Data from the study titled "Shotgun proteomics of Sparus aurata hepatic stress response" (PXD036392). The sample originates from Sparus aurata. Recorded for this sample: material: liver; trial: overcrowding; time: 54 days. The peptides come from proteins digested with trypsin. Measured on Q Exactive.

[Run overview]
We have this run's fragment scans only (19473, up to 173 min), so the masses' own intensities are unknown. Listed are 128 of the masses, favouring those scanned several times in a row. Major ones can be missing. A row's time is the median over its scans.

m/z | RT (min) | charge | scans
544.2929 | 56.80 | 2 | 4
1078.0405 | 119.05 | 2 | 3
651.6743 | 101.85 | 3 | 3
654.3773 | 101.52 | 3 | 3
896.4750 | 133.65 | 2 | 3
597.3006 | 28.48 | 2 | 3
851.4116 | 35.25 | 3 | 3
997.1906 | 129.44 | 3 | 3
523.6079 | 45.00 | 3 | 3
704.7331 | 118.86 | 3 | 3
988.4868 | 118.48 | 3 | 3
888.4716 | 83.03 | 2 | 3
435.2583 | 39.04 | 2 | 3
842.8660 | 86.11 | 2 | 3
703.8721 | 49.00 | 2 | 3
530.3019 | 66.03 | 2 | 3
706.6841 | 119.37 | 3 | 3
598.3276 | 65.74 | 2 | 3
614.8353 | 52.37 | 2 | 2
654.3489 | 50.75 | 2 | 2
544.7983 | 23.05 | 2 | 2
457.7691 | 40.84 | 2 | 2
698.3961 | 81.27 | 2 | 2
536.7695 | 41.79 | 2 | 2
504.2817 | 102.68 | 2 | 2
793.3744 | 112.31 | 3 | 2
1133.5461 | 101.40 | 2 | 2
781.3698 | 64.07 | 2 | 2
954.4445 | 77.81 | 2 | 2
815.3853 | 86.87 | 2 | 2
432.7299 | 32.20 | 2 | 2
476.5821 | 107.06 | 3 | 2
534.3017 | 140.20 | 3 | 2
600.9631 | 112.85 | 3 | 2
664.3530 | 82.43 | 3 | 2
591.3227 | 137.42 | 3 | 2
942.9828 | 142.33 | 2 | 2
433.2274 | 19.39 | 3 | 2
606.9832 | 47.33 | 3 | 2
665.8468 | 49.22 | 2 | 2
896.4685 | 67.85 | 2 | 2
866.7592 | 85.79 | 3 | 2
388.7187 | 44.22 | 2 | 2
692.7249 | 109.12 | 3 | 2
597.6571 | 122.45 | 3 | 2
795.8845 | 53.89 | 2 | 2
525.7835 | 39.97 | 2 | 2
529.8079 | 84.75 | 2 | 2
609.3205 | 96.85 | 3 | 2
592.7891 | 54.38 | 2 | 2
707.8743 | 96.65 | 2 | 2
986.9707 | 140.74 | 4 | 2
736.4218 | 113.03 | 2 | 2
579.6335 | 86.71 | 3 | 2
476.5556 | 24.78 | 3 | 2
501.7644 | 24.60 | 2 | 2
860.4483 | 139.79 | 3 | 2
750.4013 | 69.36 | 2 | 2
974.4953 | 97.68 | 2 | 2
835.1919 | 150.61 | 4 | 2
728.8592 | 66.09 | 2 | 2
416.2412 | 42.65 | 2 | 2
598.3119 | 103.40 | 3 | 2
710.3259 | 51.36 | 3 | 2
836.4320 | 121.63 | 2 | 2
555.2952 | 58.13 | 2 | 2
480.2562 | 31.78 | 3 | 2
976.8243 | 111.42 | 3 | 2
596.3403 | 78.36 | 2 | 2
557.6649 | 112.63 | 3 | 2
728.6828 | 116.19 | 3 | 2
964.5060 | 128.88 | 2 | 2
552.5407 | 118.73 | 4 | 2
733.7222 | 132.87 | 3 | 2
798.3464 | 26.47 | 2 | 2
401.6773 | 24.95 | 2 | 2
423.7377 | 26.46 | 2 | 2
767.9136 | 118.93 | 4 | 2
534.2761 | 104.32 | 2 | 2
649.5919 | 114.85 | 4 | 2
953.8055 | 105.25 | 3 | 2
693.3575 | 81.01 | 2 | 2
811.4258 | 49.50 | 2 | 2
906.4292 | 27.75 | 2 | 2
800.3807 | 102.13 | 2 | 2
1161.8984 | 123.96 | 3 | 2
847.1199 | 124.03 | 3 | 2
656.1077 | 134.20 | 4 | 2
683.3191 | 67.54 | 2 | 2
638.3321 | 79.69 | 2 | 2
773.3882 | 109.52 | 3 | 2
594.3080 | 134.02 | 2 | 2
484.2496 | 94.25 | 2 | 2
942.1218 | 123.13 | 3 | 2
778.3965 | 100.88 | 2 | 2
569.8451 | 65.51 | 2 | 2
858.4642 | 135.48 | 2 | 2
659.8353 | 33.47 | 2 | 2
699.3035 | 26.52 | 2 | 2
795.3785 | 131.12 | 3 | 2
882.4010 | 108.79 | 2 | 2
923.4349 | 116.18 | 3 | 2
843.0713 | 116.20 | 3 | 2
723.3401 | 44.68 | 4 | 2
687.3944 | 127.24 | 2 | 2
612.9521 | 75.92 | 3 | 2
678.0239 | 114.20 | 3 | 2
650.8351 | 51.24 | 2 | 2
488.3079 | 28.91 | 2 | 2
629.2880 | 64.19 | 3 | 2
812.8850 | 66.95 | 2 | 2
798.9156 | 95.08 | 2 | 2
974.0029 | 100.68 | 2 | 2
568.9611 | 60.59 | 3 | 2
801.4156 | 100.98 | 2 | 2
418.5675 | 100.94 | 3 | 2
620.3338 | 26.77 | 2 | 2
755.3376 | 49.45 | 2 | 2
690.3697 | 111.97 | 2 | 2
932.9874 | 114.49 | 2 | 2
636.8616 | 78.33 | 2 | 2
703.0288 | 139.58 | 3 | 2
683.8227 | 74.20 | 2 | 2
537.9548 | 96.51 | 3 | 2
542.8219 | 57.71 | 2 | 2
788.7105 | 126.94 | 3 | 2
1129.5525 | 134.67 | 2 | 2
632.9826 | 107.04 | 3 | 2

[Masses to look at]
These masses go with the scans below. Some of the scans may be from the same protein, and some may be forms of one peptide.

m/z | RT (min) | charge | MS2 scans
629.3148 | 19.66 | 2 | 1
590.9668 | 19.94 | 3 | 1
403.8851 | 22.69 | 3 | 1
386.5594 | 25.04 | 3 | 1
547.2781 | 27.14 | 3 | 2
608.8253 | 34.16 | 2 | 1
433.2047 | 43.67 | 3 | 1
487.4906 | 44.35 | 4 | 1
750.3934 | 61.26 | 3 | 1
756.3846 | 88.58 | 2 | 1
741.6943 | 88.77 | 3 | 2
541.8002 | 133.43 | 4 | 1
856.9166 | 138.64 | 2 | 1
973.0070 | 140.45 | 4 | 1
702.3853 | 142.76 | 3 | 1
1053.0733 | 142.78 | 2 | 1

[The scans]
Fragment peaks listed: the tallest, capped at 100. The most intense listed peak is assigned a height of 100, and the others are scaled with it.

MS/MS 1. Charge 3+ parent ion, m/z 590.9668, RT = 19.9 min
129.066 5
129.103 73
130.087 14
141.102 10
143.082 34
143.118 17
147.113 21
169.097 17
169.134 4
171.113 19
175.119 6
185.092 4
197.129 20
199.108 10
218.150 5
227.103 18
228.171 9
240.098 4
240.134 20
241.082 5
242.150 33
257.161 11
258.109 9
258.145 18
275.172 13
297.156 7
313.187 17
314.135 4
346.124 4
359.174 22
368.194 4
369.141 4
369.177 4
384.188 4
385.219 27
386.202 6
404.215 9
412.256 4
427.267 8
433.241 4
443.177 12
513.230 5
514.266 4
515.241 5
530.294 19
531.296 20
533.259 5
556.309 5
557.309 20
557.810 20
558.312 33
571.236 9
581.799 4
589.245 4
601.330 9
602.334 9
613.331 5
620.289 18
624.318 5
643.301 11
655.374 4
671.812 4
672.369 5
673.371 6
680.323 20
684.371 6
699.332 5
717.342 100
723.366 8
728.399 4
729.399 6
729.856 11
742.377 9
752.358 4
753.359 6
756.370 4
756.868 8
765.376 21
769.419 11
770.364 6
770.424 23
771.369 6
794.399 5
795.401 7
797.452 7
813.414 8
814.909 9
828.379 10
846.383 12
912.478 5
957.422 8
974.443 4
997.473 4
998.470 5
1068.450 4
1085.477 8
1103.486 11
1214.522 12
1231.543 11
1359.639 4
Interpretation: AAVAVKQEQEPSEEQK (confident, 99%)
Protein: Thioredoxin domain-containing protein 5 (TXNDC5, A0A671VP65)
Peak annotations: 147.113 = y1, 275.172 = y2, 404.215 = y3, 533.259 = y4, 620.289 = y5, 717.342 = y6, 359.174 = y6^2+, 846.383 = y7, 974.443 = y8, 1103.486 = y9, 1231.543 = y10, 1359.639 = y11, 680.323 = y11^2+, 729.856 = y12^2+, 765.376 = y13^2+, 814.909 = y14^2+, 143.082 = b2, 242.150 = b3, 313.187 = b4, 412.256 = b5, 797.452 = b8, 129.103 = y1-H2O, 130.087 = y1-NH3, 257.161 = y2-H2O, 258.145 = y2-NH3, 386.202 = y3-H2O, 515.241 = y4-H2O, 699.332 = y6-H2O, 828.379 = y7-H2O, 957.422 = y8-NH3, 1085.477 = y9-H2O, 1214.522 = y10-NH3, 671.812 = y11-NH3^2+, 756.370 = y13-H2O^2+, 756.868 = y13-NH3^2+, 143.118 = int. AV-CO, 171.113 = int. AV, 185.092 = int. PS, 199.108 = int. EP-CO, 227.103 = int. EP, 228.171 = int. VK, 240.098 = int. QE-H2O, 258.109 = int. QE, 314.135 = int. EPS, 346.124 = int. SEE, 427.267 = int. AVKQ, 443.177 = int. EPSE, 514.266 = int. KQEQ, 571.236 = int. PSEEQ

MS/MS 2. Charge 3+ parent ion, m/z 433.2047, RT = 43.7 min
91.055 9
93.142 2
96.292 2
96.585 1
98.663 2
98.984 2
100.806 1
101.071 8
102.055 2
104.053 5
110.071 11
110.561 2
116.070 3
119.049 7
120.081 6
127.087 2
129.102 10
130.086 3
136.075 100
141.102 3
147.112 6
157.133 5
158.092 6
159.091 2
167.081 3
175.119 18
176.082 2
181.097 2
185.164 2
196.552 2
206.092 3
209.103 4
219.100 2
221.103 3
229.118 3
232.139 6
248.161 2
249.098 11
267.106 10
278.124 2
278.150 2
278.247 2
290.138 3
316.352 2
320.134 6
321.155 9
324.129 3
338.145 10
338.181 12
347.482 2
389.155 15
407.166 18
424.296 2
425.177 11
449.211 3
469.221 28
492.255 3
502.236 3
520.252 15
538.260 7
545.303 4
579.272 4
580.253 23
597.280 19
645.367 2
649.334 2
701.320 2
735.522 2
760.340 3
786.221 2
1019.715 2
Interpretation: EHASIYQMYR (confident, 99%)
Protein: Zgc:162396 (zgc:162396, A0A671VYS5)
Peak annotations: 175.119 = y1, 338.181 = y2, 469.221 = y3, 597.280 = y4, 760.340 = y5, 267.106 = b2, 338.145 = b3, 425.177 = b4, 538.260 = b5, 701.320 = b6, 158.092 = y1-NH3, 321.155 = y2-NH3, 579.272 = y4-H2O, 580.253 = y4-NH3, 249.098 = b2-H2O, 320.134 = b3-H2O, 407.166 = b4-H2O, 520.252 = b5-H2O, 102.055 = a1, 209.103 = int. HA, 101.071 = imm. Q, 104.053 = imm. M, 110.071 = imm. H, 136.075 = imm. Y

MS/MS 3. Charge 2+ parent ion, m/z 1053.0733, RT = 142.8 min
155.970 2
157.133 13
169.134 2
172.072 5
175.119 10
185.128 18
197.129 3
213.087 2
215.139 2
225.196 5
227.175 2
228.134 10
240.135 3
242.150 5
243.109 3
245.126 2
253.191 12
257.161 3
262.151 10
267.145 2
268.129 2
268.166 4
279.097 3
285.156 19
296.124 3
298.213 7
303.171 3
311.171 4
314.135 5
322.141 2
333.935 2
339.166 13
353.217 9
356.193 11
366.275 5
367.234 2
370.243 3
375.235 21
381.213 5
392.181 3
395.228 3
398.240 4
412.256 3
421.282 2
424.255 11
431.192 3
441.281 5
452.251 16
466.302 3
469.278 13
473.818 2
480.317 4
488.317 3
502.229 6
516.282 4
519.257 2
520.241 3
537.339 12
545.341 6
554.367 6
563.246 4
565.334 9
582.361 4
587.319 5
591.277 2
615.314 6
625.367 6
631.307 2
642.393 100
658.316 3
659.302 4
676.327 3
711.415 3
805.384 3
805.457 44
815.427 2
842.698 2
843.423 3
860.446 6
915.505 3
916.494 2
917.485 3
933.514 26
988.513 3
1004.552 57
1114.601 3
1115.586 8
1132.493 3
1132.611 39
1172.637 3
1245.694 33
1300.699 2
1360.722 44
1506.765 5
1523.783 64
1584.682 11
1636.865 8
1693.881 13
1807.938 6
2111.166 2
Interpretation: ALLNGLYDLQAQYPGILSR (confident, 99%)
Protein: 4-aminobutyrate aminotransferase, mitochondrial (ABAT, A0A671UYV3)
Peak annotations: 175.119 = y1, 262.151 = y2, 375.235 = y3, 488.317 = y4, 545.341 = y5, 642.393 = y6, 805.457 = y7, 933.514 = y8, 1004.552 = y9, 1132.611 = y10, 1245.694 = y11, 1360.722 = y12, 1523.783 = y13, 1636.865 = y14, 1693.881 = y15, 1807.938 = y16, 185.128 = b2, 298.213 = b3, 412.256 = b4, 469.278 = b5, 582.361 = b6, 860.446 = b8, 1172.637 = b11, 1300.699 = b12, 245.126 = y2-NH3, 625.367 = y6-NH3, 915.505 = y8-H2O, 916.494 = y8-NH3, 1114.601 = y10-H2O, 1115.586 = y10-NH3, 1506.765 = y13-NH3, 395.228 = b4-NH3, 452.251 = b5-NH3, 565.334 = b6-NH3, 843.423 = b8-NH3, 157.133 = a2, 441.281 = a5, 554.367 = a6, 172.072 = int. NG, 227.175 = int. LL, 228.134 = int. LN, 242.150 = int. LQ, 268.166 = int. PGI, 279.097 = int. YD, 285.156 = int. LNG, 392.181 = int. LYD, 398.240 = int. LLNG, 520.241 = int. YDLQ

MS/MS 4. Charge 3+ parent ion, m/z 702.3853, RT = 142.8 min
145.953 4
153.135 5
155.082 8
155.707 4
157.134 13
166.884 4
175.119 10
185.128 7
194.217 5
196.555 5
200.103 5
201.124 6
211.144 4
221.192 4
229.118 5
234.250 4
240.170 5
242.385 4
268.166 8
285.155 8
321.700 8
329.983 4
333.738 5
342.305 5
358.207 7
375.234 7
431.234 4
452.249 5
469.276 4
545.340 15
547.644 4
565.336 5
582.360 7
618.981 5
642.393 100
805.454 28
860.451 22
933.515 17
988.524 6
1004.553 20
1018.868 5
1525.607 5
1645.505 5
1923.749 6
Same neutral mass as scan 3, in a different charge state and at about the same time. Recurring here: that scan's b8, y1, y3, y5, y6, y7, y8 and y9.
Interpretation: ALLNGLYDLQAQYPGILSR (confident, 99%)
Protein: 4-aminobutyrate aminotransferase, mitochondrial (ABAT, A0A671UYV3)
Peak annotations: 175.119 = y1, 375.234 = y3, 545.340 = y5, 642.393 = y6, 321.700 = y6^2+, 805.454 = y7, 933.515 = y8, 1004.553 = y9, 185.128 = b2, 469.276 = b5, 582.360 = b6, 860.451 = b8, 358.207 = y3-NH3, 452.249 = b5-NH3, 565.336 = b6-NH3, 157.134 = a2, 155.082 = int. PG, 200.103 = int. QA, 201.124 = int. LS, 229.118 = int. DL, 268.166 = int. PGI, 285.155 = int. LNG

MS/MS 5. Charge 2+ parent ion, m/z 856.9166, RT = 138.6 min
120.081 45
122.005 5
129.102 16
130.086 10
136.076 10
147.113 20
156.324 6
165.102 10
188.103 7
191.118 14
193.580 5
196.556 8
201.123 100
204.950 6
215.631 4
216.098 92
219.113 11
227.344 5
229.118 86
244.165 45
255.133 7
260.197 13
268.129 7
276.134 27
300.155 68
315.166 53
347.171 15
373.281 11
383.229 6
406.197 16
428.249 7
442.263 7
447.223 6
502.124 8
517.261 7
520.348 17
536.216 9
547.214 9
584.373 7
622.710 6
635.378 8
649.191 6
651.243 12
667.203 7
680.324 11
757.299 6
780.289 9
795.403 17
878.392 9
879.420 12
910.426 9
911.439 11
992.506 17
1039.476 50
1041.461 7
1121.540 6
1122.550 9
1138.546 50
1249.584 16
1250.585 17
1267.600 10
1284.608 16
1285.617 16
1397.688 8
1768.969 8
Interpretation: DIAFQVEDC(cam)DFLIK (confident, 99%)
Protein: 4-hydroxyphenylpyruvate dioxygenase (hpda, A0A671TRB6)
Peak annotations: 147.113 = y1, 260.197 = y2, 373.281 = y3, 520.348 = y4, 635.378 = y5, 795.403 = y6, 910.426 = y7, 1039.476 = y8, 1138.546 = y9, 229.118 = b2, 300.155 = b3, 447.223 = b4, 129.102 = y1-H2O, 130.086 = y1-NH3, 1249.584 = y10-NH3, 201.123 = a2, 191.118 = int. AF-CO, 219.113 = int. AF, 276.134 = int. FQ, 347.171 = int. AFQ, 536.216 = int. C(cam)DFL, 120.081 = imm. F, 1250.585 = y10-NH3 M+1
Likely co-fragmented peptide: TNVLYELAQYASDPK (2+, m/z 856.43): 216.098 = b2, 244.165 = y2, 315.166 = b3, 428.249 = b4, 517.261 = y5, 680.324 = y6, 879.420 = y8, 992.506 = y9, 1121.540 = y10, 1284.608 = y11, 1397.688 = y12

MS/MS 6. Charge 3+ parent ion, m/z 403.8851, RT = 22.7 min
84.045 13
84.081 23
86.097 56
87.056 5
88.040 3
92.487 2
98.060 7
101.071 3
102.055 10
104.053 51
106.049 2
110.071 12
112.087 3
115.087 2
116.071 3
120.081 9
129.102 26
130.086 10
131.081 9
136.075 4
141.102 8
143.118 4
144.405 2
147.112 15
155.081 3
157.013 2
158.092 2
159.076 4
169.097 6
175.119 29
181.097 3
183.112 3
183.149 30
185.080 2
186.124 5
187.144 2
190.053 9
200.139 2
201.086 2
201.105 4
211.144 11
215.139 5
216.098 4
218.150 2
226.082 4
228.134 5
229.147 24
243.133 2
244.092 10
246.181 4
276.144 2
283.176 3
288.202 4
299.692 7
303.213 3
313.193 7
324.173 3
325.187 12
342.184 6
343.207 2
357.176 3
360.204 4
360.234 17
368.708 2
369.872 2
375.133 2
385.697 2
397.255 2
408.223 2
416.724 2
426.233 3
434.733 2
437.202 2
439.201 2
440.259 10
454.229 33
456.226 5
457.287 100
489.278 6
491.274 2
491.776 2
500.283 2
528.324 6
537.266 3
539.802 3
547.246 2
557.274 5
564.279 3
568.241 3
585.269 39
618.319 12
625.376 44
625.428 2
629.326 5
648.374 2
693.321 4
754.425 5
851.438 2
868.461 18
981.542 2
Interpretation: MPINEPAPGKR (confident, 99%)
Protein: 4-hydroxyphenylpyruvate dioxygenase (hpda, A0A671TRB6)
Peak annotations: 175.119 = y1, 303.213 = y2, 360.234 = y3, 457.287 = y4, 229.147 = y4^2+, 528.324 = y5, 625.376 = y6, 313.193 = y6^2+, 754.425 = y7, 868.461 = y8, 434.733 = y8^2+, 981.542 = y9, 491.274 = y9^2+, 539.802 = y10^2+, 360.204 = y10^3+, 342.184 = b3, 456.226 = b4, 585.269 = b5, 158.092 = y1-NH3, 343.207 = y3-NH3, 440.259 = y4-NH3, 368.708 = y7-H2O^2+, 851.438 = y8-NH3, 324.173 = b3-H2O, 439.201 = b4-NH3, 568.241 = b5-NH3, 201.105 = a2, 557.274 = a5, 141.102 = int. PA-CO, 155.081 = int. PG, 169.097 = int. PA, 183.149 = int. PI-CO, 186.124 = int. GK, 200.139 = int. IN-CO, 211.144 = int. PI, 216.098 = int. NE-CO, 226.082 = int. NE-H2O, 228.134 = int. IN, 244.092 = int. NE, 283.176 = int. PGK, 325.187 = int. PIN, 357.176 = int. INE, 454.229 = int. PINE, 84.045 = imm. E-H2O, 84.081 = imm. K-NH3, 86.097 = imm. L/I, 87.056 = imm. N, 102.055 = imm. E, 104.053 = imm. M, 112.087 = imm. R-NH3, 491.776 = y9^2+ M+1

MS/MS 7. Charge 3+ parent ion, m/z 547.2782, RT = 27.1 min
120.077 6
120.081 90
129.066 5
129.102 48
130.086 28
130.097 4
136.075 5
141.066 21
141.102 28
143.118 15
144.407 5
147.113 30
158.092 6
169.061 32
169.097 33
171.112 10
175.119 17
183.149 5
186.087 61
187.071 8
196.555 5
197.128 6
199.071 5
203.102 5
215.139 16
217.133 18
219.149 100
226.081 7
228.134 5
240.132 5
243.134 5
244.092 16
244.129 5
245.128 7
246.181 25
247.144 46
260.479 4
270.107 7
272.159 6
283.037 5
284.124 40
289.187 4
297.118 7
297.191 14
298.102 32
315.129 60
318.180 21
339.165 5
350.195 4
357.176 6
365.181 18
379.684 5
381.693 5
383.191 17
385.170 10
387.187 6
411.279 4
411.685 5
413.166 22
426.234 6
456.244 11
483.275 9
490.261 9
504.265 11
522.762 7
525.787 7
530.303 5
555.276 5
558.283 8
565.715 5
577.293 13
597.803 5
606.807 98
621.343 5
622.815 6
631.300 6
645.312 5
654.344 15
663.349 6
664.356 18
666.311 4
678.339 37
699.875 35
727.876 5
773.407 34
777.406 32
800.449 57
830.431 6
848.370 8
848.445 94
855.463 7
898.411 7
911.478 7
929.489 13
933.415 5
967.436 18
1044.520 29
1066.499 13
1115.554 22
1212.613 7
Interpretation: ANEIPADEPAKEEVK (confident, 99%)
Protein: Thioredoxin domain-containing protein 5 (TXNDC5, A0A671VP65)
Peak annotations: 147.113 = y1, 246.181 = y2, 504.265 = y4, 800.449 = y7, 929.489 = y8, 1044.520 = y9, 522.762 = y9^2+, 1115.554 = y10, 558.283 = y10^2+, 1212.613 = y11, 606.807 = y11^2+, 663.349 = y12^2+, 727.876 = y13^2+, 186.087 = b2, 315.129 = b3, 129.102 = y1-H2O, 130.086 = y1-NH3, 911.478 = y8-H2O, 456.244 = y8-H2O^2+, 597.803 = y11-H2O^2+, 654.344 = y12-H2O^2+, 169.061 = b2-NH3, 297.118 = b3-H2O, 298.102 = b3-NH3, 158.092 = a2, 284.124 = int. PAD, 297.191 = int. PAK, 339.165 = int. NEI-H2O, 357.176 = int. NEI, 387.187 = int. KEE, 413.166 = int. PADE, 426.234 = int. EPAK, 555.276 = int. PAKEE
Likely co-fragmented peptide: FVAVTSSNAAK (2+, m/z 547.80): 247.144 = b2, 289.187 = y3, 318.180 = b3, 490.261 = y5, 577.293 = y6, 678.339 = y7, 777.406 = y8, 848.445 = y9

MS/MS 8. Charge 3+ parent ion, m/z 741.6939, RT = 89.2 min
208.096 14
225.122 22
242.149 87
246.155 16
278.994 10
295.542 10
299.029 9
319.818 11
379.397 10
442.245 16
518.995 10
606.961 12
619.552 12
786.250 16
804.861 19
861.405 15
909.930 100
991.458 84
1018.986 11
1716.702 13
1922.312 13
Interpretation: LQYPLEEFTRENAQEEAR (probable, 90%)
Protein: 4-aminobutyrate aminotransferase, mitochondrial (ABAT, A0A671UYV3)
Peak annotations: 246.155 = y2, 804.861 = y13^2+, 861.405 = y14^2+, 909.930 = y15^2+, 991.458 = y16^2+, 242.149 = b2, 225.122 = b2-NH3

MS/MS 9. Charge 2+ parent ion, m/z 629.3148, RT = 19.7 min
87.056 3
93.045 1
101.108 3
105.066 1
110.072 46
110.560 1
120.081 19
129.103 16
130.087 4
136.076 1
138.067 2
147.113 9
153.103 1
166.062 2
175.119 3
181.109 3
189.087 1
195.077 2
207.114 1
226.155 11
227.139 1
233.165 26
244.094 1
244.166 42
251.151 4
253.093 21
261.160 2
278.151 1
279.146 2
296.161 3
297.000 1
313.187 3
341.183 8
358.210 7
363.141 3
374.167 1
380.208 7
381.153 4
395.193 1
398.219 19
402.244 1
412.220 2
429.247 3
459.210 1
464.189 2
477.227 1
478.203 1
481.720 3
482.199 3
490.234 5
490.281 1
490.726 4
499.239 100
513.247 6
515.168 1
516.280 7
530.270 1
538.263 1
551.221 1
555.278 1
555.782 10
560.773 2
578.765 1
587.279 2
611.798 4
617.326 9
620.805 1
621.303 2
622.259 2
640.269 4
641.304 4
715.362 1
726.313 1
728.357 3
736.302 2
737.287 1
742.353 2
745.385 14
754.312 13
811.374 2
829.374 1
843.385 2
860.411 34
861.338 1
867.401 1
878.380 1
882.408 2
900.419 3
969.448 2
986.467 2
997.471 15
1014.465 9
Interpretation: FIHDQTSANPK (confident, 99%)
Protein: Solute carrier family 25 member 1 (SLC25A1, A0A671TWE9)
Peak annotations: 147.113 = y1, 244.166 = y2, 358.210 = y3, 429.247 = y4, 516.280 = y5, 617.326 = y6, 745.385 = y7, 860.411 = y8, 997.471 = y9, 499.239 = y9^2+, 555.782 = y10^2+, 261.160 = b2, 398.219 = b3, 513.247 = b4, 641.304 = b5, 742.353 = b6, 900.419 = b8, 1014.465 = b9, 129.103 = y1-H2O, 130.087 = y1-NH3, 226.155 = y2-H2O, 227.139 = y2-NH3, 341.183 = y3-NH3, 412.220 = y4-NH3, 728.357 = y7-NH3, 843.385 = y8-NH3, 490.234 = y9-H2O^2+, 490.726 = y9-NH3^2+, 380.208 = b3-H2O, 811.374 = b7-H2O, 882.408 = b8-H2O, 233.165 = a2, 986.467 = a9, 620.805 = p-NH3^2+, 189.087 = int. TS, 244.094 = int. DQ, 251.151 = int. IH, 253.093 = int. HD, 374.167 = int. TSAN, 381.153 = int. HDQ, 482.199 = int. HDQT, 87.056 = imm. N, 101.108 = imm. K, 110.072 = imm. H, 120.081 = imm. F, 621.303 = p-NH3^2+ M+1

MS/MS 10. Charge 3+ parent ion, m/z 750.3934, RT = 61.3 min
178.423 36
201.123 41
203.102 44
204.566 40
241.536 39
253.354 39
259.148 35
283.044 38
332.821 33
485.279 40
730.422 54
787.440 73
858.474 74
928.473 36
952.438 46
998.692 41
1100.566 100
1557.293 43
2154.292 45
Interpretation: TTSQTYRNPTLQAGGINIASR (probable, 90%)
Protein: Claudin 2 (CLDN2, A0A671V8L7)
Peak annotations: 730.422 = y7, 787.440 = y8, 858.474 = y9, 203.102 = b2, 952.438 = b8

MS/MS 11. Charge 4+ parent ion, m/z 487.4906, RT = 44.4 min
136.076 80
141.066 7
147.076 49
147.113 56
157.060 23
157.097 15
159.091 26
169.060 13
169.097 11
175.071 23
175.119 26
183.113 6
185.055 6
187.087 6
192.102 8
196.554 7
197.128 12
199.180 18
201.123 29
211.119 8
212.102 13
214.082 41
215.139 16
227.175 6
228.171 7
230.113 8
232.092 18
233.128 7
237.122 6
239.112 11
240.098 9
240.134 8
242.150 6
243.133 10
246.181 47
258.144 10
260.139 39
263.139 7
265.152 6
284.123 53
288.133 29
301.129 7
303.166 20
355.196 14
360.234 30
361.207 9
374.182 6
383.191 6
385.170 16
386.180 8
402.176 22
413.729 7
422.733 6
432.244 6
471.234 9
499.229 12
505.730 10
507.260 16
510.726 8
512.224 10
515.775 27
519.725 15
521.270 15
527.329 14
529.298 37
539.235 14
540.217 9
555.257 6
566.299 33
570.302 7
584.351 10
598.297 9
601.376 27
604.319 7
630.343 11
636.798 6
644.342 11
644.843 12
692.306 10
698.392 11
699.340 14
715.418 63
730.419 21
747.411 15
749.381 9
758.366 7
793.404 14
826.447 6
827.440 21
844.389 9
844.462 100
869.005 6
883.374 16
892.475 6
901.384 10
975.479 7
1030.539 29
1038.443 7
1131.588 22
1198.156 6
Interpretation: QGAYHPYTHVYTPADVK (confident, 99%)
Protein: Beta-hexosaminidase (HEXB, A0A671W3X0)
Peak annotations: 147.113 = y1, 246.181 = y2, 361.207 = y3, 432.244 = y4, 529.298 = y5, 265.152 = y5^2+, 630.343 = y6, 793.404 = y7, 892.475 = y8, 228.171 = y2-H2O, 169.060 = b2-NH3, 239.112 = b3-H2O, 240.098 = b3-NH3, 402.176 = b4-H2O, 539.235 = b5-H2O, 540.217 = b5-NH3, 901.384 = b8-NH3, 1038.443 = b9-NH3, 519.725 = b9-NH3^2+, 284.123 = int. PAD, 383.191 = int. PADV, 385.170 = int. TPAD, 499.229 = int. HPYT, 598.297 = int. PYTHV, 136.076 = imm. Y
Likely co-fragmented peptide: SSGVTWENLQGKR (3+, m/z 487.92): 175.071 = b2, 175.119 = y1, 232.092 = b3, 360.234 = y3, 601.376 = y5, 715.418 = y6, 844.462 = y7, 1030.539 = y8, 1131.588 = y9

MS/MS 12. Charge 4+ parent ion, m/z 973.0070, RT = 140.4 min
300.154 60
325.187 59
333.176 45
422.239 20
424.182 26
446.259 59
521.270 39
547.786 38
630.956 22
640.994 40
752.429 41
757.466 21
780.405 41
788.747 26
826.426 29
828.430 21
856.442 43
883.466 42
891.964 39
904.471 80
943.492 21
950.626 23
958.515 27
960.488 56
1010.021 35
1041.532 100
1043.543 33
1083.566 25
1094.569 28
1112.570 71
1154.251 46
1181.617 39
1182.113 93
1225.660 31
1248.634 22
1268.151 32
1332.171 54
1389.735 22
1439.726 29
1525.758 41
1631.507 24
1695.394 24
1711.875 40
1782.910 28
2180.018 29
Interpretation: not identified

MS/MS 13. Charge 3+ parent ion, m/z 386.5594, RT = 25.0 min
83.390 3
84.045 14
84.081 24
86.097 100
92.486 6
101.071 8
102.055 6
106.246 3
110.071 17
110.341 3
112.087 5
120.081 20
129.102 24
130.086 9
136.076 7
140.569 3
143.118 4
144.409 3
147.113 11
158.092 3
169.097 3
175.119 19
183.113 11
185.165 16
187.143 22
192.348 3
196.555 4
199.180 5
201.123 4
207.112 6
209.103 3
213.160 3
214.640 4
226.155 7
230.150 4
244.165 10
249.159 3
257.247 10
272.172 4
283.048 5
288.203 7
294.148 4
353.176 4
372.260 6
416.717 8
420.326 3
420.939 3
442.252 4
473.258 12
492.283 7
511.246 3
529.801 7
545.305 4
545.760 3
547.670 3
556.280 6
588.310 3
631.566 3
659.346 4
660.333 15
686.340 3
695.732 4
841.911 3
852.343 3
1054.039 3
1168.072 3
Interpretation: VLITTSDRPR (confident, 99%)
Protein: Ribosome production factor 1 (RPF1, A0A671YNW9)
Peak annotations: 175.119 = y1, 272.172 = y2, 214.640 = y3^2+, 416.717 = y7^2+, 473.258 = y8^2+, 529.801 = y9^2+, 213.160 = b2, 492.283 = b9^2+, 158.092 = y1-NH3, 185.165 = a2, 86.097 = imm. L/I, 112.087 = imm. R-NH3

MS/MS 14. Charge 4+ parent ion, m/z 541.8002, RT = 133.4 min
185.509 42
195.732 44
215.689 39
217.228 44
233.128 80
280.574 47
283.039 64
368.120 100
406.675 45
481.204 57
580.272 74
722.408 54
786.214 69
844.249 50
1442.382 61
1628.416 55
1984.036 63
Interpretation: DHDLVISVLPYSFHPLIAK (possible, 60%)
Protein: Alpha-aminoadipic semialdehyde synthase, mitochondrial (AASS, A0A671V066), if the peptide is right
Peak annotations: 368.120 = b3, 481.204 = b4, 580.272 = b5

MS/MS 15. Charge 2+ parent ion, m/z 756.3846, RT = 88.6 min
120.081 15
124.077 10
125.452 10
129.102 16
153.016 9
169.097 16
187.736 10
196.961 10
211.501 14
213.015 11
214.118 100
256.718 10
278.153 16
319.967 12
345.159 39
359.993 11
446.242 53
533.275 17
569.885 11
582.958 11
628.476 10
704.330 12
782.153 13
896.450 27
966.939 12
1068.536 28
Interpretation: VNMVTASYLSPAMK (confident, 99%)
Protein: Alpha-aminoadipic semialdehyde synthase, mitochondrial (AASS, A0A671V066)
Peak annotations: 278.153 = y2, 446.242 = y4, 533.275 = y5, 896.450 = y8, 1068.536 = y10, 214.118 = b2, 345.159 = b3, 129.102 = y1-H2O, 169.097 = int. PA

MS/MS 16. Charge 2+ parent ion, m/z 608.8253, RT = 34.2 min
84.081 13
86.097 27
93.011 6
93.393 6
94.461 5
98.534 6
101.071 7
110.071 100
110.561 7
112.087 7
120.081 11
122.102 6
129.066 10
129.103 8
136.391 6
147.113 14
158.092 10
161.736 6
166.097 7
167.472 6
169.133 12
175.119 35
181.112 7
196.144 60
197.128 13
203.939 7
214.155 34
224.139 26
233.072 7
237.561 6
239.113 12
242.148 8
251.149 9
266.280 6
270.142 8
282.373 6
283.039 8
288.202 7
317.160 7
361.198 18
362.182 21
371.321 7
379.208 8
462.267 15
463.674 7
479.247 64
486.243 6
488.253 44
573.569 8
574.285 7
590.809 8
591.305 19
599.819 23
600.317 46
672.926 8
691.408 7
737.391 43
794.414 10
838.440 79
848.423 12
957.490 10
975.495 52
Interpretation: QIHTQFSSLR (confident, 99%)
Protein: 4-hydroxyphenylpyruvate dioxygenase (hpda, A0A671TRB6)
Peak annotations: 175.119 = y1, 288.202 = y2, 462.267 = y4, 737.391 = y6, 838.440 = y7, 975.495 = y8, 488.253 = y8^2+, 242.148 = b2, 379.208 = b3, 158.092 = y1-NH3, 957.490 = y8-H2O, 479.247 = y8-H2O^2+, 224.139 = b2-H2O, 361.198 = b3-H2O, 362.182 = b3-NH3, 101.071 = a1, 214.155 = a2, 599.819 = p-H2O^2+, 600.317 = p-NH3^2+, 239.113 = int. HT, 251.149 = int. IH, 86.097 = imm. L/I, 110.071 = imm. H, 112.087 = imm. R-NH3, 120.081 = imm. F

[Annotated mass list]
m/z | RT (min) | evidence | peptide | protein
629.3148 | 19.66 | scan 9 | FIHDQTSANPK | SLC25A1
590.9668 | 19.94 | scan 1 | AAVAVKQEQEPSEEQK | TXNDC5
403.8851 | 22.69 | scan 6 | MPINEPAPGKR | hpda
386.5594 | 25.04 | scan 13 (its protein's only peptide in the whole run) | VLITTSDRPR | RPF1 (rests on one peptide)
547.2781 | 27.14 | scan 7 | ANEIPADEPAKEEVK | TXNDC5
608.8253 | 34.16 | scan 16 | QIHTQFSSLR | hpda
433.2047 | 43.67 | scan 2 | EHASIYQMYR | Zgc:162396 (A0A671VYS5)
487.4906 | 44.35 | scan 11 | QGAYHPYTHVYTPADVK | HEXB
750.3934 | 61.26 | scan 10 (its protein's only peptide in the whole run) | TTSQTYRNPTLQAGGINIASR | CLDN2 (rests on one peptide)
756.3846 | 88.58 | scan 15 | VNMVTASYLSPAMK | AASS
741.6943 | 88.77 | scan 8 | LQYPLEEFTRENAQEEAR | ABAT
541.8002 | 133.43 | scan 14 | DHDLVISVLPYSFHPLIAK (uncertain) | AASS, if the peptide is right
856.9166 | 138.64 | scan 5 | DIAFQVEDC(cam)DFLIK | hpda
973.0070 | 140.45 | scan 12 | unknown | -
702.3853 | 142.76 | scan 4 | ALLNGLYDLQAQYPGILSR | ABAT
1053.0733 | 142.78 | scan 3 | ALLNGLYDLQAQYPGILSR | ABAT

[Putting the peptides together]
- Scans 1 and 7: 2 peptides of Thioredoxin domain-containing protein 5 (TXNDC5, A0A671VP65). These scans cover residues 271-301 of its 412 residues.
- Scans 3, 4 and 8: 2 peptides of 4-aminobutyrate aminotransferase, mitochondrial (ABAT, A0A671UYV3). These scans cover residues 251-268 and 414-432 of its 512 residues.
- Scans 5, 6 and 16: 3 peptides of 4-hydroxyphenylpyruvate dioxygenase (hpda, A0A671TRB6). These scans cover residues 95-108, 217-226 and 239-249 of its 395 residues.